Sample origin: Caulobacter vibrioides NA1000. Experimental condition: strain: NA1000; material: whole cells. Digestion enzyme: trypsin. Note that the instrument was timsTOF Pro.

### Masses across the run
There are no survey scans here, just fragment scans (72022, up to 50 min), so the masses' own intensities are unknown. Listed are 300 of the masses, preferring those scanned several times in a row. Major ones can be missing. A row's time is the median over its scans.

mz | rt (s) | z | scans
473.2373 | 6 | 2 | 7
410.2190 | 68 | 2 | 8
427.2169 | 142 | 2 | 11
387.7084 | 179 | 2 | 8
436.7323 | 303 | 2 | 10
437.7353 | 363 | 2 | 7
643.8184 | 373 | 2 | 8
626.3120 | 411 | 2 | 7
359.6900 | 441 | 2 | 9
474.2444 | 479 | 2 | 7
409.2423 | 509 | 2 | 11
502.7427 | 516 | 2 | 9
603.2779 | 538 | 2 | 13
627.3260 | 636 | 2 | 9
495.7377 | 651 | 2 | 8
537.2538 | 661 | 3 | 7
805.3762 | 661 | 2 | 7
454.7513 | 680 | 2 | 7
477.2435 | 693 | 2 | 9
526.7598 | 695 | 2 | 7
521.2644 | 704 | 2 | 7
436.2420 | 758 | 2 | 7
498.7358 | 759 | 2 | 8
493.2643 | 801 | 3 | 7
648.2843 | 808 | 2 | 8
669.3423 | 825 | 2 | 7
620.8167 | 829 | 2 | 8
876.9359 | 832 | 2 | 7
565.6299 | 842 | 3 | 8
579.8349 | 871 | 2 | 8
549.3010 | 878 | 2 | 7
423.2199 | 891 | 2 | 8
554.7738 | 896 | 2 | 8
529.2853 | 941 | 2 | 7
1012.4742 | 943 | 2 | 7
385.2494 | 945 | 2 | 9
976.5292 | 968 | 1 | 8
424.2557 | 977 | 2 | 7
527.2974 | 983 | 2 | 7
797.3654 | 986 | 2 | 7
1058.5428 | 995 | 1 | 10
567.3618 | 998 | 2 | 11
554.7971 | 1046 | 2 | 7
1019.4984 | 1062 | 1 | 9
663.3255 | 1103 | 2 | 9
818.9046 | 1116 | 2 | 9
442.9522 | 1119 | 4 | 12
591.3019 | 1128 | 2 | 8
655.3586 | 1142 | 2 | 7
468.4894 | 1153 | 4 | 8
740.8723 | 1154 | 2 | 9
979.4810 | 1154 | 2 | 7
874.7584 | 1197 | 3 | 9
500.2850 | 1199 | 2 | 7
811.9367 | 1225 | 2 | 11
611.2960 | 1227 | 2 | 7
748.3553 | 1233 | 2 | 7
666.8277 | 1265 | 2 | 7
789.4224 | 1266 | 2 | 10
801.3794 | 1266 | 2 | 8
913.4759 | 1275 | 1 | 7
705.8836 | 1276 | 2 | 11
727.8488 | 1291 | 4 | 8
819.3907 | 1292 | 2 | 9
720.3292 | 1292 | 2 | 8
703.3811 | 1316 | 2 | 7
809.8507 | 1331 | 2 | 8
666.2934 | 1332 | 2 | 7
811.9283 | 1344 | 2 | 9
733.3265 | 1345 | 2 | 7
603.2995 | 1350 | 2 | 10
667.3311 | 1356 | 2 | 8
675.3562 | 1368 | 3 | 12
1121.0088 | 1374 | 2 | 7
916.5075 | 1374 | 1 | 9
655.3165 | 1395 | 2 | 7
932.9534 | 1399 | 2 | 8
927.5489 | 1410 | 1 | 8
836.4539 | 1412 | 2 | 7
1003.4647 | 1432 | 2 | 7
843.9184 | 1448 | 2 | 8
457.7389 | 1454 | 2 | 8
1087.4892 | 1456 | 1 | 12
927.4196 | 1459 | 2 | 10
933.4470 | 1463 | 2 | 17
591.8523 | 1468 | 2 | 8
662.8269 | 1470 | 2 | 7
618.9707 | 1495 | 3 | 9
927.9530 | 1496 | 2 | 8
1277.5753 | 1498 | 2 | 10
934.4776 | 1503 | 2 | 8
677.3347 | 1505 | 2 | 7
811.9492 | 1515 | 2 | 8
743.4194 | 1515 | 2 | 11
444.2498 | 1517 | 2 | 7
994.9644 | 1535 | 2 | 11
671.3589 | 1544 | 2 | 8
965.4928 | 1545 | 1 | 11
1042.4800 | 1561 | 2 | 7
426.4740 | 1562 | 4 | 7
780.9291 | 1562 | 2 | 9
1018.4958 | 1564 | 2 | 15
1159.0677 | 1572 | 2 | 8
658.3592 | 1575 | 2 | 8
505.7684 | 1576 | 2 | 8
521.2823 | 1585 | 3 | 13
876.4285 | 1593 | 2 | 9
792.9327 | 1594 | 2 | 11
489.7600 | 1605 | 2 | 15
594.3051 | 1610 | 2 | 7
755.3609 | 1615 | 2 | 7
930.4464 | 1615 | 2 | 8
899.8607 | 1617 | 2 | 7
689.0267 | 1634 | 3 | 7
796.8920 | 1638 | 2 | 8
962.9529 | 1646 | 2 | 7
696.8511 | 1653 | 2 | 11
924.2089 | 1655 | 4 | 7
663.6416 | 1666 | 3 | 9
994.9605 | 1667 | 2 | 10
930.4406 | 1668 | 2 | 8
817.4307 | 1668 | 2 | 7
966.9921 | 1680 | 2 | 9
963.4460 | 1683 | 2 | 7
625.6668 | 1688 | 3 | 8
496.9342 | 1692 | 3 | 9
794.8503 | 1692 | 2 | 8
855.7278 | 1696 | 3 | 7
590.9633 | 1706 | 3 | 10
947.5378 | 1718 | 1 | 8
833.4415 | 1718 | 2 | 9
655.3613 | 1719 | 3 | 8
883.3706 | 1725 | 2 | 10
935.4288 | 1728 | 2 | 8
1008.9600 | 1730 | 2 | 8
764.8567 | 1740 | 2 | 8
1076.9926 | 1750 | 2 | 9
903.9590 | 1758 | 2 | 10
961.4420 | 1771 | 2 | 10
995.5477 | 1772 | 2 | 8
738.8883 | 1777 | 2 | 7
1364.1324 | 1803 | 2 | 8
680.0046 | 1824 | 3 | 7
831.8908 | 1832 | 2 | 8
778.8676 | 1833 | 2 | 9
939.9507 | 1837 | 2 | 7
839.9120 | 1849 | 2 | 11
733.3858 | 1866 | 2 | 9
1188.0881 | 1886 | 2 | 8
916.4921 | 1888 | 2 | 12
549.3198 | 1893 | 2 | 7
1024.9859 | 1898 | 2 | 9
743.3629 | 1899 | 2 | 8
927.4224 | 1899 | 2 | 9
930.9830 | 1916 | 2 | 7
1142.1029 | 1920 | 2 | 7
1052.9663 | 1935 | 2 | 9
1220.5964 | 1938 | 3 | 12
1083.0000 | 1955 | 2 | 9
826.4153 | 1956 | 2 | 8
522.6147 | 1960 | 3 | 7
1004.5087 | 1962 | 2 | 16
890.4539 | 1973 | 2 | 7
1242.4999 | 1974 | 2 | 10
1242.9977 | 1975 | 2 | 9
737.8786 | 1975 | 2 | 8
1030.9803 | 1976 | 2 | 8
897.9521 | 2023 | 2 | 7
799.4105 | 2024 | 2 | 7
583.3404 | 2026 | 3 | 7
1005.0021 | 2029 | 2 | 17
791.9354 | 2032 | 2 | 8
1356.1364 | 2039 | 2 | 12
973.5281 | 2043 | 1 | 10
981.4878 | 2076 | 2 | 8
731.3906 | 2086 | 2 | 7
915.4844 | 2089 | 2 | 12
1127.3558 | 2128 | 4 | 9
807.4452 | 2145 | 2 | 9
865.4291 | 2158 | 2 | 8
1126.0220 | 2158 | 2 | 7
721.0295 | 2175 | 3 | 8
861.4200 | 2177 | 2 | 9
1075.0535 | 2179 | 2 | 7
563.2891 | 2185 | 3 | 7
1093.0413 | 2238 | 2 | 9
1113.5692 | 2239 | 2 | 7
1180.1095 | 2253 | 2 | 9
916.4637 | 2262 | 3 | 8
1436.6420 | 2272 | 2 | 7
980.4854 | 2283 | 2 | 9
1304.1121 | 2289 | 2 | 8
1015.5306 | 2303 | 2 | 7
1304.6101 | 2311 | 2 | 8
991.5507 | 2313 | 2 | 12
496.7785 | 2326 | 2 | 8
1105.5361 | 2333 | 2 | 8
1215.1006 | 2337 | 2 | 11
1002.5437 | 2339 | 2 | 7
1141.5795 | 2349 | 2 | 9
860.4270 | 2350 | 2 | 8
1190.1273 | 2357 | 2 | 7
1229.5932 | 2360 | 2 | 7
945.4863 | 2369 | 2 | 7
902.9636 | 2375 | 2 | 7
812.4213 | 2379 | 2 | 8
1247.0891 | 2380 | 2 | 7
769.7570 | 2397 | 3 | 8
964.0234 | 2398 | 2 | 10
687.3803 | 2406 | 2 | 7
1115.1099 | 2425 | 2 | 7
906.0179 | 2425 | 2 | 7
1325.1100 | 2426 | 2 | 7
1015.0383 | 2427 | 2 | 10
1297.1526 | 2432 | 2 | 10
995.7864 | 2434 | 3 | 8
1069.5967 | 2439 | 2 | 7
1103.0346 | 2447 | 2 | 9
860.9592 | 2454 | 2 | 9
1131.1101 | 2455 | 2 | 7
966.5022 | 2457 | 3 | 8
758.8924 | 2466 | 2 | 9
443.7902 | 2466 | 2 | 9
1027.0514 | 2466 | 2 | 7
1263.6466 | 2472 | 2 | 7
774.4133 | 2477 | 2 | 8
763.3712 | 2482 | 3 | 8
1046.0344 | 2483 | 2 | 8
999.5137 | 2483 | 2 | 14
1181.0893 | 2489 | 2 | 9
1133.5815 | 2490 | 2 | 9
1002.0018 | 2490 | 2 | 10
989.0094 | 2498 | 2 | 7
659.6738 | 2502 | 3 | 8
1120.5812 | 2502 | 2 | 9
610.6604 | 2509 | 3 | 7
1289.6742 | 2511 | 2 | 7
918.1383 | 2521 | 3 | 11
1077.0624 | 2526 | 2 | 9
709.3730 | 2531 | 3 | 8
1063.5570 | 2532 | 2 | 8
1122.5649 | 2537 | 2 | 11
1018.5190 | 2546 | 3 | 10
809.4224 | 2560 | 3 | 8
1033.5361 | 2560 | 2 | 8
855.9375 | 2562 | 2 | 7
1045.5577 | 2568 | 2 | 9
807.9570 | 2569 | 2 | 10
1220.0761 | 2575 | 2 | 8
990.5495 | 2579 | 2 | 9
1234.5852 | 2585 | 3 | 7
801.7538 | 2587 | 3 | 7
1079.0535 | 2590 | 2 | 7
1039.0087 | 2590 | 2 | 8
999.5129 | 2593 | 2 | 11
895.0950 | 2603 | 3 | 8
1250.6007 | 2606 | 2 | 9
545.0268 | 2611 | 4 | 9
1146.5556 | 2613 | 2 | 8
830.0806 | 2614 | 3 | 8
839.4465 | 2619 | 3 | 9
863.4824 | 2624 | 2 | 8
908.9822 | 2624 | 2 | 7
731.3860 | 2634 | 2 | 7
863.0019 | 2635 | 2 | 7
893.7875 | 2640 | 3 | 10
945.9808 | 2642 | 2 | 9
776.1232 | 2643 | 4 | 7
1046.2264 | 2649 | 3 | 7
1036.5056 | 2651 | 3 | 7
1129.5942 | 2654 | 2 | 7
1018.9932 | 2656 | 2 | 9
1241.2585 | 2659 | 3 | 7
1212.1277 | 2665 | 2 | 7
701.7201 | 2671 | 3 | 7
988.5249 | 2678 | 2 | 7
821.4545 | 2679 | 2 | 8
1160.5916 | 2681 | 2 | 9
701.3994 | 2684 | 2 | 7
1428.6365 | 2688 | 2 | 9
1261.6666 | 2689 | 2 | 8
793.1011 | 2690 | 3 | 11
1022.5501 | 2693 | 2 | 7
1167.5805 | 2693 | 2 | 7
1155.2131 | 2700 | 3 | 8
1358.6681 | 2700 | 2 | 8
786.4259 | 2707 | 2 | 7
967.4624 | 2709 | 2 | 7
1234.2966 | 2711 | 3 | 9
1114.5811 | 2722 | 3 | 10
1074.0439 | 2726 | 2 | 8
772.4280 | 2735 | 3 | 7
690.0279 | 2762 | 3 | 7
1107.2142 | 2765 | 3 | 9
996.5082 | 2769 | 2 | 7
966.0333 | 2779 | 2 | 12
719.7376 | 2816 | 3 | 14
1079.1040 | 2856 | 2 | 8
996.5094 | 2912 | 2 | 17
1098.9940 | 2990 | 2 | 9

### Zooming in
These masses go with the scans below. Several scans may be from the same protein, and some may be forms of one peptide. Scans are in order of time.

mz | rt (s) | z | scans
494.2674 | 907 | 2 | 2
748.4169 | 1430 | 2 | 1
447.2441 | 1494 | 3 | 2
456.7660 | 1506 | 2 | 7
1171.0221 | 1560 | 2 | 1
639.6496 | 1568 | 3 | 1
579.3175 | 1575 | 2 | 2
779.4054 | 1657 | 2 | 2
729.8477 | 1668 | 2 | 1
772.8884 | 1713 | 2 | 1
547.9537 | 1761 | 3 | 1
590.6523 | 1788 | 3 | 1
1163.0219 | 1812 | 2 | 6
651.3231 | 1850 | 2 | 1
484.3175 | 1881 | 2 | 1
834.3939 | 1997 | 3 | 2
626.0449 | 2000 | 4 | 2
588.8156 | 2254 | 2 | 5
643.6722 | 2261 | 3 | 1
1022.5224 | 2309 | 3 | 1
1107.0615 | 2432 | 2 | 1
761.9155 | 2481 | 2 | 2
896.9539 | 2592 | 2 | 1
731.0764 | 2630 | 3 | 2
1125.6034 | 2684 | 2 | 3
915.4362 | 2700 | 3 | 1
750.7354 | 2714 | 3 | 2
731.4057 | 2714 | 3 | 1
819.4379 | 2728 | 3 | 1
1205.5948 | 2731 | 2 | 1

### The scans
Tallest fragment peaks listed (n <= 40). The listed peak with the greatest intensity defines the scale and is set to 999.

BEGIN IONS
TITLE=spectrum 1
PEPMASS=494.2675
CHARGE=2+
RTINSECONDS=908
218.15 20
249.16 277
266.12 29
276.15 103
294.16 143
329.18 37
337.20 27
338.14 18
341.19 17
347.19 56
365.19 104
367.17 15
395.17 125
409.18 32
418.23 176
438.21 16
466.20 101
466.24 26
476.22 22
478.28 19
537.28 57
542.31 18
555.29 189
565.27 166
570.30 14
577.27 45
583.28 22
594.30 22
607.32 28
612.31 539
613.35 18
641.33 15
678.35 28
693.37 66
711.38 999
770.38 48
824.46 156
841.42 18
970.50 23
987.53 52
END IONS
Assigned peaks: 218.15 [y2], 347.19 [y3], 418.23 [y4], 555.29 [y5], 612.31 [y6], 711.38 [y7], 824.46 [y8], 570.30 [b5], 641.33 [b6], 770.38 [b7], 841.42 [b8], 329.18 [y3-H2O], 537.28 [y5-H2O], 594.30 [y6-H2O], 693.37 [y7-H2O], 249.16 [a2], 542.31 [a5], 613.35 [a6], 987.53 [prec], 266.12 [int GHA], 294.16 [int VGH], 338.14 [int HAE], 365.19 [int VGHA], 395.17 [int GHAE], 409.18 [int HAEA]
Plausible peptides:
1. YIVGHAEAK - confident

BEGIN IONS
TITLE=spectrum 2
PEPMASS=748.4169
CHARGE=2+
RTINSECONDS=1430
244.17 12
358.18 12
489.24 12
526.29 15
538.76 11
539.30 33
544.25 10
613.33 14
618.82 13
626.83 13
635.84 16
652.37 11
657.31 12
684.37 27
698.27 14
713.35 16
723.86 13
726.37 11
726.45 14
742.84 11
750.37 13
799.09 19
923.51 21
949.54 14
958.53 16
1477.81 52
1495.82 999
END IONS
Assigned peaks: 244.17 [y2], 539.30 [b5], 652.37 [b6], 923.51 [b8], 626.83 [b11++], 1495.82 [prec]
Plausible peptides:
1. RVPADLRDEVTPK - probable

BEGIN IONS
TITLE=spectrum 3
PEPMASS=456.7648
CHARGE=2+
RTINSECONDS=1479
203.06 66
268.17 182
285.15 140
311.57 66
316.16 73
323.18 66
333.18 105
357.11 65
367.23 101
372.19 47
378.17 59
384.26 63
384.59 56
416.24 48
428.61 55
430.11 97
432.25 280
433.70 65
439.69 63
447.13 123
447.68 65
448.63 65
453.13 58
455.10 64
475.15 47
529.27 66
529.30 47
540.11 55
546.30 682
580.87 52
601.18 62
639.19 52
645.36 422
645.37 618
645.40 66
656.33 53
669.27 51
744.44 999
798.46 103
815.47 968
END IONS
Assigned peaks: 333.18 [y3], 432.25 [y4], 546.30 [y5], 645.37 [y6], 323.18 [y6++], 744.44 [y7], 815.47 [y8], 268.17 [b3], 367.23 [b4], 316.16 [y3-NH3], 529.27 [y5-NH3], 798.46 [y8-NH3], 285.15 [int NVA], 372.19 [int NVAS]
Plausible peptides:
1. PAVVNVASR - confident

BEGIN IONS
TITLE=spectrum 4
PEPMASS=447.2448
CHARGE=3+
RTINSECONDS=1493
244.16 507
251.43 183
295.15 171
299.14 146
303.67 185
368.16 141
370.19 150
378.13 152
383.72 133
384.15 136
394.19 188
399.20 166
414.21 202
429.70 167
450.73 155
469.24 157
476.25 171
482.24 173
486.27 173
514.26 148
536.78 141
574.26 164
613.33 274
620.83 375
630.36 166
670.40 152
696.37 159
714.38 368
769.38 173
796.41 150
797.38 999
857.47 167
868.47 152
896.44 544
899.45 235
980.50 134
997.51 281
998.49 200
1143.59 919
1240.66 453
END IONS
Assigned peaks: 244.16 [y2], 536.78 [y9++], 1143.59 [y10], 1240.66 [y11], 620.83 [y11++], 896.44 [b8], 414.21 [y7-NH3++], 514.26 [int LRDE]
Plausible peptides:
1. VPADLRDEVTPK - probable

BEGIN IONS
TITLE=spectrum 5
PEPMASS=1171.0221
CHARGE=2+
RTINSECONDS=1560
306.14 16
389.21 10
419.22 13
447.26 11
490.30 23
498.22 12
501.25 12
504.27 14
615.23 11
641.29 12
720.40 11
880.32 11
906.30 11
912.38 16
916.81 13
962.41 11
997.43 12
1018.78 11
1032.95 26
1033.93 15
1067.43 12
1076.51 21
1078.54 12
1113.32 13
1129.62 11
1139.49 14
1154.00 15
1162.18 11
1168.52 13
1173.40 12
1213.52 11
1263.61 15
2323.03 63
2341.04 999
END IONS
Assigned peaks: 389.21 [y3], 912.38 [y17++], 997.43 [y19++], 1032.95 [y20++], 419.22 [b4], 2341.04 [prec]
Plausible peptides:
1. LYAAVGSNSNVGENGM[Oxidation]ENEVDR - possible

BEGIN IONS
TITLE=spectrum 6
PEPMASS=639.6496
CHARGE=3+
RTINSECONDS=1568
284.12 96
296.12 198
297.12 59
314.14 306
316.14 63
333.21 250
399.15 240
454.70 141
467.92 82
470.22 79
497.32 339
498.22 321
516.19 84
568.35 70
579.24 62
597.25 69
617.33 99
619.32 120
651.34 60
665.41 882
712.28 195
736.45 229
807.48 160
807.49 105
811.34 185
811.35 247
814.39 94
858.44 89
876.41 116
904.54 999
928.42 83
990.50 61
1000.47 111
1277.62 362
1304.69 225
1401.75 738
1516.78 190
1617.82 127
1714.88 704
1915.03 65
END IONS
Assigned peaks: 497.32 [y4], 568.35 [y5], 665.41 [y6], 333.21 [y6++], 736.45 [y7], 807.48 [y8], 904.54 [y9], 617.33 [y12++], 1304.69 [y13], 1401.75 [y14], 1516.78 [y15], 1617.82 [y16], 1714.88 [y17], 516.19 [b5], 814.39 [b17-H2O++], 284.12 [int DPA], 296.12 [int DPT-H2O], 314.14 [int DPT], 399.15 [int DPAD], 498.22 [int PADDV], 597.25 [int PTDPAD]
Plausible peptides:
1. SDPTDPADDVPAAPAPKPR - confident

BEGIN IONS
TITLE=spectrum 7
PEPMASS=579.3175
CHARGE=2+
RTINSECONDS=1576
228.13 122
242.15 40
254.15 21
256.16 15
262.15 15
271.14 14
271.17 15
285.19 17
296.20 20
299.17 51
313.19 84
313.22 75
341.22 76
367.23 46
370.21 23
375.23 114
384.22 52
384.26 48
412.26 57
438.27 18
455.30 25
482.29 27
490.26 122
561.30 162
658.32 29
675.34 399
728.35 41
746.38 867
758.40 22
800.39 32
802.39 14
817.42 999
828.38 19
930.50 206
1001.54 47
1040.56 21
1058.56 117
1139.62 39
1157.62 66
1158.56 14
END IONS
Assigned peaks: 262.15 [y2], 375.23 [y3], 490.26 [y4], 561.30 [y5], 675.34 [y6], 746.38 [y7], 817.42 [y8], 930.50 [y9], 1001.54 [y10], 1058.56 [y11], 228.13 [b3], 341.22 [b4], 412.26 [b5], 658.32 [y6-NH3], 800.39 [y8-NH3], 1040.56 [y11-H2O], 313.22 [a4], 384.26 [a5], 1157.62 [prec], 242.15 [int GAL], 256.16 [int ALA], 313.19 [int GALA], 370.21 [int LAAN]
Plausible peptides:
1. VGALAANADLSR - confident

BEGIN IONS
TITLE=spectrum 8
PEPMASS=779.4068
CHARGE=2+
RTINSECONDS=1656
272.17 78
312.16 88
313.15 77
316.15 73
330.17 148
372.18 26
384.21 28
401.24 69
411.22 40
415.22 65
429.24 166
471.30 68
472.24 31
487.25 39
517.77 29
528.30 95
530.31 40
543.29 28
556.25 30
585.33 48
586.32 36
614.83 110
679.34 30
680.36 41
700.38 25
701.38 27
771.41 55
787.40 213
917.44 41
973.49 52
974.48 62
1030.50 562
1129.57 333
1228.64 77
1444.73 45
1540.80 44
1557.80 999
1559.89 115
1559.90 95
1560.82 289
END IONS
Assigned peaks: 272.17 [y2], 471.30 [y4], 586.32 [y5], 700.38 [y6], 787.40 [y7], 973.49 [y8], 487.25 [y8++], 1030.50 [y9], 1129.57 [y10], 1228.64 [y11], 614.83 [y11++], 679.34 [y12++], 1444.73 [y13], 330.17 [b3], 429.24 [b4], 528.30 [b5], 585.33 [b6], 771.41 [b7], 312.16 [b3-H2O], 411.22 [b4-H2O], 401.24 [a4], 1557.80 [prec], 316.15 [int SEV], 415.22 [int SEVV]
Plausible peptides:
1. ISEVVGWSNDAKPR - confident

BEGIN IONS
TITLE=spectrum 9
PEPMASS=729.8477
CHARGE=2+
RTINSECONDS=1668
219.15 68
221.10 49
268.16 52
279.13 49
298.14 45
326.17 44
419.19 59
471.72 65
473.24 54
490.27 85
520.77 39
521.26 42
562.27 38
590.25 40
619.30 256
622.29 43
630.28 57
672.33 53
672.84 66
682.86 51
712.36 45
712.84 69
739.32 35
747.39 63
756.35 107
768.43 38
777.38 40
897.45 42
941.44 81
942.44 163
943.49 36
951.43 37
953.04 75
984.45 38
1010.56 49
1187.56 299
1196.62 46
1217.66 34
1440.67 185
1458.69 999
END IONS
Assigned peaks: 562.27 [y4], 619.30 [y5], 756.35 [y6], 941.44 [y8], 1187.56 [y10], 672.33 [y12++], 419.19 [b4], 984.45 [b10], 739.32 [y6-NH3]
Plausible peptides:
1. DGVFVGQHGSWNR - confident

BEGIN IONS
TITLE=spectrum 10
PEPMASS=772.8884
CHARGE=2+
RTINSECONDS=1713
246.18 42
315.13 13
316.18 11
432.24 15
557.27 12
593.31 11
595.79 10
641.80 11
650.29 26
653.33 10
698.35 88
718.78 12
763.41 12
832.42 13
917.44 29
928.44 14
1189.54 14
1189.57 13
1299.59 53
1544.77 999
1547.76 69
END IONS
Assigned peaks: 246.18 [y2], 432.24 [y4], 698.35 [b6], 557.27 [b9++], 1299.59 [b11], 650.29 [b11++], 1544.77 [prec]
Plausible peptides:
1. SRLPEDWTQADVK - probable

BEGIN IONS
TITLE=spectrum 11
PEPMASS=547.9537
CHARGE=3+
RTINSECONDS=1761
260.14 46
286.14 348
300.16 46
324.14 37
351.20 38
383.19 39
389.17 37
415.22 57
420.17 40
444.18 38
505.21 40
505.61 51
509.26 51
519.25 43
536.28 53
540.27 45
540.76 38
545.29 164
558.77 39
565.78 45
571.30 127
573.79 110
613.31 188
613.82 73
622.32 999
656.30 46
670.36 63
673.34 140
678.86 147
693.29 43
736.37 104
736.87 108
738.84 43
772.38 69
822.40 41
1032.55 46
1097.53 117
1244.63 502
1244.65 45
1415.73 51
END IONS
Assigned peaks: 571.30 [y4], 822.40 [y6], 1032.55 [y8], 545.29 [y9++], 573.79 [y10++], 622.32 [y11++], 678.86 [y12++], 736.37 [y13++], 286.14 [b3], 536.28 [b11++], 613.31 [y11-H2O++], 670.36 [y12-NH3++], 324.14 [int HW], 389.17 [int NHH], 736.87 [y13++ isotope]
Plausible peptides:
1. VADLPGGPLNHHWTK - likely
2. VADLPGGPINHHWTK - unlikely

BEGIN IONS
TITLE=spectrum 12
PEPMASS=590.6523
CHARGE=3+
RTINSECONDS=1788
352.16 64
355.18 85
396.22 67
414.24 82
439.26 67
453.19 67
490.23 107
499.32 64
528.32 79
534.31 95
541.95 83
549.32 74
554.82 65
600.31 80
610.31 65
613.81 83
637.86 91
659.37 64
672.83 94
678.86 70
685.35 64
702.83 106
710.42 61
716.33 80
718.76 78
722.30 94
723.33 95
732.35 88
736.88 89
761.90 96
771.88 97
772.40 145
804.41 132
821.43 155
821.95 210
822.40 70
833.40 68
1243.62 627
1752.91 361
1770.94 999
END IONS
Assigned peaks: 822.40 [y6], 1243.62 [y11], 678.86 [y12++], 771.88 [y14++], 821.43 [y15++], 414.24 [b4], 761.90 [b14++], 613.81 [y11-NH3++], 396.22 [b4-H2O]
Plausible peptides:
1. KVADLPGGPLNHHWTK - likely
2. KVADLPGGPINHHWTK - unlikely

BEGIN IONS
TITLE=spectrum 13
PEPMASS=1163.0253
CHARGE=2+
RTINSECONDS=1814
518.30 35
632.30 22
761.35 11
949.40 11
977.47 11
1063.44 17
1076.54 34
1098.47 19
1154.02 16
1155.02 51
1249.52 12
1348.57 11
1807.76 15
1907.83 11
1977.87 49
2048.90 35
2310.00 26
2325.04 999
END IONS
Assigned peaks: 632.30 [y5], 761.35 [y6], 949.40 [y8], 1063.44 [y9], 1249.52 [y11], 1348.57 [y12], 1977.87 [y19], 2048.90 [y20], 518.30 [b5], 977.47 [b10], 1076.54 [b11], 1807.76 [b18], 1154.02 [prec-H2O++], 2325.04 [prec]
Plausible peptides:
1. LYAAVGSNSNVGENGMENEVDR - probable

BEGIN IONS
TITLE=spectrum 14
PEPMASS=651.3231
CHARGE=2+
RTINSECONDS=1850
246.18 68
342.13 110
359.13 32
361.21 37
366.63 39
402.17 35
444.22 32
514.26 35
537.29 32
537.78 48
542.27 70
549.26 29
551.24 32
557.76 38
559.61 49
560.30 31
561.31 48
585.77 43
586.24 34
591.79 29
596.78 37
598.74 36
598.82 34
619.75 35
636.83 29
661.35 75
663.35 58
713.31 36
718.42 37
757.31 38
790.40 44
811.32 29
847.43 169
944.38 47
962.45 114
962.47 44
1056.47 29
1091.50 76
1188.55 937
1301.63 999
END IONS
Assigned peaks: 246.18 [y2], 361.21 [y3], 560.30 [y5], 661.35 [y6], 847.43 [y7], 962.45 [y8], 1091.50 [y9], 1188.55 [y10], 1056.47 [b9], 585.77 [y10-H2O++], 1301.63 [prec], 342.13 [int PED], 757.31 [int PEDWTQ]
Plausible peptides:
1. LPEDWTQADVK - confident

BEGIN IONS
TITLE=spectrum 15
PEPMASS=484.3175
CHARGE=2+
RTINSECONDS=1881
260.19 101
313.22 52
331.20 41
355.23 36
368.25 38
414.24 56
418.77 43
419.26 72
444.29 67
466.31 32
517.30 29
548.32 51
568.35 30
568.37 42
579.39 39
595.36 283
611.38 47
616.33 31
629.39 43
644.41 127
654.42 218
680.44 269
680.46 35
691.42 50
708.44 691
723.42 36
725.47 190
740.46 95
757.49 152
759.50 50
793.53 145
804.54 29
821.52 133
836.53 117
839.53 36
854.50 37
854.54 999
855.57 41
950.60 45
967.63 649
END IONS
Assigned peaks: 260.19 [y2], 644.41 [y5], 757.49 [y6], 854.54 [y7], 579.39 [b5], 708.44 [b6], 821.52 [b7], 740.46 [y6-NH3], 836.53 [y7-H2O], 418.77 [y7-H2O++], 419.26 [y7-NH3++], 680.44 [a6], 967.63 [prec], 466.31 [int PIRV], 595.36 [int PIRVE]
Plausible peptides:
1. LPIRVELK - confident

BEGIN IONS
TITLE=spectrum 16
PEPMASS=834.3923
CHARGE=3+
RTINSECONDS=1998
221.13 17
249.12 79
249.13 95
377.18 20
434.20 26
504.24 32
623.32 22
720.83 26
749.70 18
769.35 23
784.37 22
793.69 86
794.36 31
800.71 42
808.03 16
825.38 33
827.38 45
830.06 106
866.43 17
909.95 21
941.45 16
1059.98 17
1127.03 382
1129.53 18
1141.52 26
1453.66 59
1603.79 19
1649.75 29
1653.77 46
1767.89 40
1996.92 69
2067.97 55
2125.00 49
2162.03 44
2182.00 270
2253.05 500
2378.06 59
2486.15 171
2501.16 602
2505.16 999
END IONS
Assigned peaks: 1603.79 [y13], 941.45 [y15++], 1996.92 [y16], 2067.97 [y17], 2125.00 [y18], 2182.00 [y19], 2253.05 [y20], 1127.03 [y20++], 800.71 [y21+++], 249.12 [b2], 377.18 [b4], 434.20 [b5], 1129.53 [y9-NH3], 221.13 [a2], 2501.16 [prec]
Plausible peptides:
1. TFAGGADDYMTKPFHKDEMIAR - probable

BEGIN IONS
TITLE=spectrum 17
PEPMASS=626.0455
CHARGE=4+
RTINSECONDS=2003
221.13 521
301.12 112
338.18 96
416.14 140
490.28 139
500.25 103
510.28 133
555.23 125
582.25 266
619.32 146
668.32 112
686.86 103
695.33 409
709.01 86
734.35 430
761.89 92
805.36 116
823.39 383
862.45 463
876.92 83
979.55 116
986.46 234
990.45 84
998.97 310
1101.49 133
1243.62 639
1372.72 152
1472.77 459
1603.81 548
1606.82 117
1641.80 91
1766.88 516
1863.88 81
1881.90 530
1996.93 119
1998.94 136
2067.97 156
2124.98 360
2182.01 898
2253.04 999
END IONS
Same neutral mass as scan 16, in a different charge state and at about the same time. Shared peaks include that scan's y13, y16, y17, y18, y19 and y20.
Assigned peaks: 490.28 [y4], 619.32 [y5], 734.35 [y6], 862.45 [y7], 500.25 [y8++], 1243.62 [y10], 1472.77 [y12], 1603.81 [y13], 1766.88 [y14], 1881.90 [y15], 1996.93 [y16], 998.97 [y16++], 2067.97 [y17], 2124.98 [y18], 709.01 [y18+++], 2182.01 [y19], 2253.04 [y20], 1863.88 [y15-H2O], 990.45 [y16-NH3++], 221.13 [a2], 301.12 [int GGAD], 510.28 [int KPFH]
Plausible peptides:
1. TFAGGADDYMTKPFHKDEMIAR - confident

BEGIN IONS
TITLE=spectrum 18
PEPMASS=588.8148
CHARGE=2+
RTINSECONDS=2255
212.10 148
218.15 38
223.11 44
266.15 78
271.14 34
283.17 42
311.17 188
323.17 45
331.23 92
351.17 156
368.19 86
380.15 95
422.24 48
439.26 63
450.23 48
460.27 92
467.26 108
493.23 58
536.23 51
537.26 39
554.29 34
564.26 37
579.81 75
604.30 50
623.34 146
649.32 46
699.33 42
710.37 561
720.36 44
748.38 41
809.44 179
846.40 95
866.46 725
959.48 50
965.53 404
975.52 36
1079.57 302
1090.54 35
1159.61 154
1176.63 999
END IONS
Assigned peaks: -
Plausible peptides: none found

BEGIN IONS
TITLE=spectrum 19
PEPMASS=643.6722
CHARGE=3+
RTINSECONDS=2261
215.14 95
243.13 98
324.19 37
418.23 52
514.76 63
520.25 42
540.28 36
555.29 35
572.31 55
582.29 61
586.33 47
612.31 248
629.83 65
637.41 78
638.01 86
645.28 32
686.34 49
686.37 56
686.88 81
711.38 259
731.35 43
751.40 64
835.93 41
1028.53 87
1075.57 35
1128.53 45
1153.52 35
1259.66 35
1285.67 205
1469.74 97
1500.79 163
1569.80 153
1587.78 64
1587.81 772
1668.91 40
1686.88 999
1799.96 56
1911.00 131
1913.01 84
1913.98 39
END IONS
Compared with scan 1, the neutral mass is about 941.47 Da heavier. The peaks in common include that scan's y4, y5, y6 and y7.
Assigned peaks: 418.23 [y4], 555.29 [y5], 612.31 [y6], 711.38 [y7], 572.31 [y10++], 629.83 [y11++], 686.37 [y12++], 1500.79 [y13], 1587.81 [y14], 1686.88 [y15], 1799.96 [y16], 243.13 [b2], 1569.80 [y14-H2O], 324.19 [b3-H2O], 215.14 [a2], 686.88 [y12++ isotope]
Plausible peptides:
1. EIVSELDRYIVGHAEAK - confident

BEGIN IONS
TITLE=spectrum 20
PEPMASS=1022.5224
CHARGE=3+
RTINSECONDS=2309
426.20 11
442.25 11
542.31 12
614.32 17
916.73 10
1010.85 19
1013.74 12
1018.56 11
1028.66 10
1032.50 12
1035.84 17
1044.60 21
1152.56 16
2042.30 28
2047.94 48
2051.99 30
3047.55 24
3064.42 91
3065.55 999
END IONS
Assigned peaks: 442.25 [y4], 542.31 [b11++], 2051.99 [y21-H2O], 3065.55 [prec]
Plausible peptides:
1. AGLKEGDVILSIDGQPVNDEGGGAFAIGTHK - possible

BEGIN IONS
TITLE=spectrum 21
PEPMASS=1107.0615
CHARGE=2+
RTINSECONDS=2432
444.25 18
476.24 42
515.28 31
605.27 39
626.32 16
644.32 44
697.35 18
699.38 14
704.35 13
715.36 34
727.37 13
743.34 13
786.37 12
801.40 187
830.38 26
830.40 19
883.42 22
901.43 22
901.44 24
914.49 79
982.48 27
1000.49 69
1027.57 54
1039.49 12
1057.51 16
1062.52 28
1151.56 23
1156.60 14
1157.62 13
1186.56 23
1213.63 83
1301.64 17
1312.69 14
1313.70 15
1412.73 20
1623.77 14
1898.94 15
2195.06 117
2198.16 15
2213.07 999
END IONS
Assigned peaks: 476.24 [y4], 605.27 [y5], 704.35 [y6], 801.40 [y7], 914.49 [y8], 1027.57 [y9], 1156.60 [y10], 1213.63 [y11], 1312.69 [y12], 444.25 [b4], 515.28 [b5], 644.32 [b6], 715.36 [b7], 830.40 [b8], 901.43 [b9], 1000.49 [b10], 1057.51 [b11], 1186.56 [b12], 1412.73 [b14], 626.32 [b6-H2O], 697.35 [b7-H2O], 883.42 [b9-H2O], 982.48 [b10-H2O], 1039.49 [b11-H2O], 1313.70 [y12 isotope]
Plausible peptides:
1. TITQAEADAVGEILPVEAEEK - confident

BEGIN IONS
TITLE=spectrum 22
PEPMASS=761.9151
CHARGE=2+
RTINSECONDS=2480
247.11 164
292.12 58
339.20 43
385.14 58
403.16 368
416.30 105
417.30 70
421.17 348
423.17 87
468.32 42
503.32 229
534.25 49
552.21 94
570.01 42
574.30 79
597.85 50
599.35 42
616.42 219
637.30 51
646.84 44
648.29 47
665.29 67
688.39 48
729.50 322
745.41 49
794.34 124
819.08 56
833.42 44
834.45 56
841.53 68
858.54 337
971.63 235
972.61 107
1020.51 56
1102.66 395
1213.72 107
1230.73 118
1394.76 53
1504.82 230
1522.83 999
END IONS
Assigned peaks: 416.30 [y3], 503.32 [y4], 616.42 [y5], 729.50 [y6], 858.54 [y7], 971.63 [y8], 1102.66 [y9], 1230.73 [y10], 421.17 [b3], 552.21 [b4], 665.29 [b5], 794.34 [b6], 1020.51 [b8], 1213.72 [y10-NH3], 688.39 [y11-H2O++], 403.16 [b3-H2O], 1522.83 [prec], 423.17 [int YQM]
Plausible peptides:
1. EYQMLELLSLRK - confident

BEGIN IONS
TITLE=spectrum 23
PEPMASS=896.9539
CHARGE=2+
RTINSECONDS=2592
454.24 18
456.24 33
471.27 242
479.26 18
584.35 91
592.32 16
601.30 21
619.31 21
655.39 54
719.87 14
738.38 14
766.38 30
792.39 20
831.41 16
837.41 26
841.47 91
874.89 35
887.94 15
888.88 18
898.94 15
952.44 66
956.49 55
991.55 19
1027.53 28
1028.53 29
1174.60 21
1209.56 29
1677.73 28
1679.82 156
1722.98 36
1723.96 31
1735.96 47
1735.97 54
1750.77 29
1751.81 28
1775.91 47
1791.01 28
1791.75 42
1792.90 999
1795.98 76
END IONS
Assigned peaks: 471.27 [y4], 584.35 [y5], 655.39 [y6], 841.47 [y7], 956.49 [y8], 1027.53 [y9], 1174.60 [y10], 1679.82 [y15], 456.24 [b5], 619.31 [b6], 766.38 [b7], 837.41 [b8], 952.44 [b9], 1209.56 [b11], 454.24 [y4-NH3], 831.41 [y15-H2O++], 601.30 [b6-H2O], 738.38 [a7], 887.94 [prec-H2O++], 1792.90 [prec], 1028.53 [y9 isotope]
Plausible peptides:
1. LPTGSYFADWALPQAR - confident

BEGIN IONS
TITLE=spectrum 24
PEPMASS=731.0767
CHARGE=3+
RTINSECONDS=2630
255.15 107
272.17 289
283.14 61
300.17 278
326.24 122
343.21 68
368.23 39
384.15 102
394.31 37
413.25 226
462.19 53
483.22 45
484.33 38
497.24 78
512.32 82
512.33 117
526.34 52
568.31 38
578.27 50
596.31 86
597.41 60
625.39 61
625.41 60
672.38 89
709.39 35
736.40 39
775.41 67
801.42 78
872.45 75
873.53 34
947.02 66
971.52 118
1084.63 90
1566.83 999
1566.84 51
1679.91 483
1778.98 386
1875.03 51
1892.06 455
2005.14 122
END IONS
Assigned peaks: 343.21 [y3], 672.38 [y6], 801.42 [y7], 872.45 [y8], 971.52 [y9], 1084.63 [y10], 1566.83 [y15], 1679.91 [y16], 1778.98 [y17], 1892.06 [y18], 2005.14 [y19], 300.17 [b2], 413.25 [b3], 512.32 [b4], 625.41 [b5], 775.41 [y15-NH3++], 1875.03 [y18-NH3], 272.17 [a2], 597.41 [a5], 326.24 [int LLV], 596.31 [int PNGDVL]
Plausible peptides:
1. WLLVLPNGDVLVAESNKPAR - confident

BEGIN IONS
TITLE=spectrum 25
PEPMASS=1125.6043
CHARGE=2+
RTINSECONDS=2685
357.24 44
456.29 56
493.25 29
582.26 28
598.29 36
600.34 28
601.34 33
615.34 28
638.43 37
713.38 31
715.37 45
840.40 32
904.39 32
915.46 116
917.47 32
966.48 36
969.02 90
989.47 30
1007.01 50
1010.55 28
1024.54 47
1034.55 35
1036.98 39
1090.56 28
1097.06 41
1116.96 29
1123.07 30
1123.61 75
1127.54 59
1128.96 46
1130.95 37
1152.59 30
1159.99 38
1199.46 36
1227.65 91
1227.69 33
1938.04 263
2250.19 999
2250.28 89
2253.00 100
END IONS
Assigned peaks: 456.29 [y4], 600.34 [y6], 715.37 [y7], 915.46 [y9], 969.02 [y19++], 840.40 [b8], 1024.54 [b10], 1123.61 [b11], 2250.19 [prec]
Plausible peptides:
1. ALEPLDNSAIVLVAEDGSPIAR - probable

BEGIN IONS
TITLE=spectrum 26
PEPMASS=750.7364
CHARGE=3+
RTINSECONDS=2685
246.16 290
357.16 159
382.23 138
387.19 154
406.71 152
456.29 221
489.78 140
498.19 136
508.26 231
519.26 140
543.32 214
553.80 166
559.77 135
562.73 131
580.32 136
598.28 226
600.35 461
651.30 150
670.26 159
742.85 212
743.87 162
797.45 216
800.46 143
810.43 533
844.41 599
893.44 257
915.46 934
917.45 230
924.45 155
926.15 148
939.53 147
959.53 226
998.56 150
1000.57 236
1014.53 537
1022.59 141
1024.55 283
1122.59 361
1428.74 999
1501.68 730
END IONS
Same neutral mass as scan 25, at another charge and at about the same time. Shared peaks include scan 25's b10, y4, y6 and y9.
Assigned peaks: 246.16 [y2], 456.29 [y4], 543.32 [y5], 600.35 [y6], 844.41 [y8], 915.46 [y9], 1014.53 [y10], 1024.55 [b10], 893.44 [b9-H2O], 598.28 [int PLDNSA]
Plausible peptides:
1. ALEPLDNSAIVLVAEDGSPIAR - probable

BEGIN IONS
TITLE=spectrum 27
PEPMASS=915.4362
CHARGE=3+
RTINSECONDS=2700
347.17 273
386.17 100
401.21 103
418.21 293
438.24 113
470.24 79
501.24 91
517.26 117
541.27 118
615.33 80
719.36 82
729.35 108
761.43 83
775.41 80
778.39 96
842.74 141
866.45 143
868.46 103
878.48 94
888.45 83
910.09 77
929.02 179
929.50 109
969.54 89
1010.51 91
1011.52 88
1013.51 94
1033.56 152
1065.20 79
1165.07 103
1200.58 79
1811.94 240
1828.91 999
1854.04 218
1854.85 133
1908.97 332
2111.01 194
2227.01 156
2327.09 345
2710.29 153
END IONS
Assigned peaks: 866.45 [y8], 1811.94 [y17], 1908.97 [y18], 2111.01 [y20], 2327.09 [y22], 842.74 [y24+++], 347.17 [b3], 418.21 [b4], 501.24 [b5-H2O], 470.24 [int PAGIM]
Plausible peptides:
1. FAQATDSDPAGIMDTLMLGSPEHALR - possible

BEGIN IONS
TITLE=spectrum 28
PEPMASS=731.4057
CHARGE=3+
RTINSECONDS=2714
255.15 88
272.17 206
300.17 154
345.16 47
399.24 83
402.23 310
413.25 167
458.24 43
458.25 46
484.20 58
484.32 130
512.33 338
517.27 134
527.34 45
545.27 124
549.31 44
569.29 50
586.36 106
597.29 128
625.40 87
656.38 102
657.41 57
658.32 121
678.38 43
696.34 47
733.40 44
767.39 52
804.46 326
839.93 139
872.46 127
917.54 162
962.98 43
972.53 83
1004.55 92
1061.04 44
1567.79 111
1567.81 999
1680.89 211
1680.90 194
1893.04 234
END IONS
Against scan 24, this peptide measures about 0.99 Da heavier. The peaks in common include that scan's b2, b3, b4, b5 and y8. Moved by the same mass: that scan's y15 to 1567.81, y16 to 1680.89, y18 to 1893.04.
Assigned peaks: 872.46 [y8], 1567.81 [y15], 1680.89 [y16], 1893.04 [y18], 300.17 [b2], 413.25 [b3], 512.33 [b4], 625.40 [b5], 272.17 [a2], 484.32 [a4], 597.29 [int PN[Deamidated]GDVL]
Plausible peptides:
1. WLLVLPN[Deamidated]GDVLVAESNKPAR - likely

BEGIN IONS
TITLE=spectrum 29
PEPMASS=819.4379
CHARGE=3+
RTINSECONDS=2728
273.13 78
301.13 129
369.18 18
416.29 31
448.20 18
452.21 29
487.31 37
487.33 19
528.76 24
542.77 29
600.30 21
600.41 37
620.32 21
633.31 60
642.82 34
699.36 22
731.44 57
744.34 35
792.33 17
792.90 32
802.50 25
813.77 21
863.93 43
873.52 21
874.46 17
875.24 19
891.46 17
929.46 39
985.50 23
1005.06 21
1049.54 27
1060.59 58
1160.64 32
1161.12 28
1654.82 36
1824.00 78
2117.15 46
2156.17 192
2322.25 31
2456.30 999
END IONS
Assigned peaks: 416.29 [y4], 487.33 [y5], 600.41 [y6], 731.44 [y7], 802.50 [y8], 873.52 [y9], 1824.00 [y18], 1005.06 [y20++], 2156.17 [y21], 301.13 [b2], 448.20 [b3], 633.31 [b5], 542.77 [b9++], 642.82 [b11++], 699.36 [b12++], 1654.82 [b15], 985.50 [b18++], 1049.54 [b20++], 273.13 [a2], 813.77 [prec-NH3+++], 2456.30 [prec], 452.21 [int PPEQ]
Plausible peptides:
1. HYFGKPPEQLSIGEAAMLAGLVK - confident

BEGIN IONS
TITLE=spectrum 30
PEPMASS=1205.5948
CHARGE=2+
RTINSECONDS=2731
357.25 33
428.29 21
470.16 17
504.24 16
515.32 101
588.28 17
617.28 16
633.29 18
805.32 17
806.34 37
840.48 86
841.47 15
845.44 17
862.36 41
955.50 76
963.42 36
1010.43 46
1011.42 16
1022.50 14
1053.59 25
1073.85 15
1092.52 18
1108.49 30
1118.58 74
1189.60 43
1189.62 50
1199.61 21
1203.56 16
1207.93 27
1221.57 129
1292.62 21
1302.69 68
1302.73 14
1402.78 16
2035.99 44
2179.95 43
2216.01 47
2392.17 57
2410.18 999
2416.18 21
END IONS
Assigned peaks: 357.25 [y3], 428.29 [y4], 515.32 [y5], 840.48 [y8], 955.50 [y9], 1118.58 [y10], 1189.60 [y11], 1302.69 [y12], 504.24 [b4], 633.29 [b5], 805.32 [b7], 862.36 [b8], 1108.49 [b10], 1221.57 [b11], 1292.62 [b12], 1203.56 [b11-H2O], 2410.18 [prec]
Plausible peptides:
1. LFDQEGDGFVLAYDPDISAPIK - confident

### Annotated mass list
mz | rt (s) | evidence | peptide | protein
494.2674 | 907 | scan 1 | YIVGHAEAK | hslU
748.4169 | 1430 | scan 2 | RVPADLRDEVTPK | hslU
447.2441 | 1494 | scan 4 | VPADLRDEVTPK | hslU
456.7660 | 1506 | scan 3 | PAVVNVASR | DegP/HtrA-family serine protease (A0A0H3C696)
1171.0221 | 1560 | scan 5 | LYAAVGSNSNVGENGM[Oxidation]ENEVDR (uncertain) | L-sorbosone dehydrogenase (A0A0H3C4N5), if the peptide is right
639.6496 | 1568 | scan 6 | SDPTDPADDVPAAPAPKPR | pbp1A
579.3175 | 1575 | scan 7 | VGALAANADLSR | hslU
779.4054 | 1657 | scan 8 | ISEVVGWSNDAKPR | L-sorbosone dehydrogenase (A0A0H3C4N5)
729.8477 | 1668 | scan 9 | DGVFVGQHGSWNR | L-sorbosone dehydrogenase (A0A0H3C4N5)
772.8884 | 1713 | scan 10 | SRLPEDWTQADVK | Phytoene/squalene synthase family protein (A0A0H3CB12)
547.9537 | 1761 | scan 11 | VADLPGGPLNHHWTK (I or L uncertain) | L-sorbosone dehydrogenase (A0A0H3C4N5)
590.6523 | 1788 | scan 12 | KVADLPGGPLNHHWTK (I or L uncertain) | L-sorbosone dehydrogenase (A0A0H3C4N5)
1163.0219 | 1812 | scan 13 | LYAAVGSNSNVGENGMENEVDR | L-sorbosone dehydrogenase (A0A0H3C4N5)
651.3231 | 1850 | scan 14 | LPEDWTQADVK | Phytoene/squalene synthase family protein (A0A0H3CB12)
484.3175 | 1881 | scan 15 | LPIRVELK | hslU
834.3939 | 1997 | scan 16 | TFAGGADDYMTKPFHKDEMIAR | ctrA
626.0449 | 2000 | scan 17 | TFAGGADDYMTKPFHKDEMIAR | ctrA
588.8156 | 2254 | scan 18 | unknown | -
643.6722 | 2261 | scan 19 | EIVSELDRYIVGHAEAK | hslU
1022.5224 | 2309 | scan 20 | AGLKEGDVILSIDGQPVNDEGGGAFAIGTHK (uncertain) | DegP/HtrA-family serine protease (A0A0H3C696), if the peptide is right
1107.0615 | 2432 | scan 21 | TITQAEADAVGEILPVEAEEK | pbp1A
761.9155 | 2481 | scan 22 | EYQMLELLSLRK | ctrA
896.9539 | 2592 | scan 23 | LPTGSYFADWALPQAR | pbp1A
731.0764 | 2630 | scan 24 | WLLVLPNGDVLVAESNKPAR | L-sorbosone dehydrogenase (A0A0H3C4N5)
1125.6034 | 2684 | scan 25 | ALEPLDNSAIVLVAEDGSPIAR | pbp1A
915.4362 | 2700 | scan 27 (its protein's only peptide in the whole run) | FAQATDSDPAGIMDTLMLGSPEHALR (uncertain) | HTH/XRE-family transcriptional regulator (A0A0H3CA09), if the peptide is right (rests on one peptide)
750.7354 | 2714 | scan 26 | ALEPLDNSAIVLVAEDGSPIAR | pbp1A
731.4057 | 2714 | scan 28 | WLLVLPN[Deamidated]GDVLVAESNKPAR (uncertain) | L-sorbosone dehydrogenase (A0A0H3C4N5), if the peptide is right
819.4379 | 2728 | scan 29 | HYFGKPPEQLSIGEAAMLAGLVK | pbp1A
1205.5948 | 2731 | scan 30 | LFDQEGDGFVLAYDPDISAPIK | 2-hydroxy-6-oxo-6-phenylhexa-2,4-dienoate hydrolase (A0A0H3CDX7)

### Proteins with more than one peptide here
- Scans 1, 2, 4, 7, 15 and 19: 6 peptides of ATP-dependent protease ATPase subunit HslU (hslU, B8GW06). These scans cover residues 8-24, 39-51, 313-320 and 416-427 of its 430 residues.
- Scans 6, 21, 23, 25, 26 and 29: 5 peptides of Multimodular transpeptidase-transglycosylase PBP 1A (pbp1A, A0A0H3C701). These scans cover residues 2-20, 205-226, 348-370 and 400-436 of its 794 residues.
- Scans 8, 9, 11, 12, 13 and 24: 6 peptides of L-sorbosone dehydrogenase (CCNA_00817, A0A0H3C4N5). These scans cover residues 53-66, 85-104, 194-209, 220-241 and 362-374 of its 442 residues. Scans 5 and 28 may belong here too.
- Scans 10 and 14: 2 peptides of Phytoene/squalene synthase family protein (CCNA_02066, A0A0H3CB12). These scans cover residues 167-179 of its 237 residues.
- Scans 16, 17 and 22: 2 peptides of Cell cycle transcriptional regulator CtrA (ctrA, B8H358). These scans cover residues 90-111 and 154-165 of its 231 residues.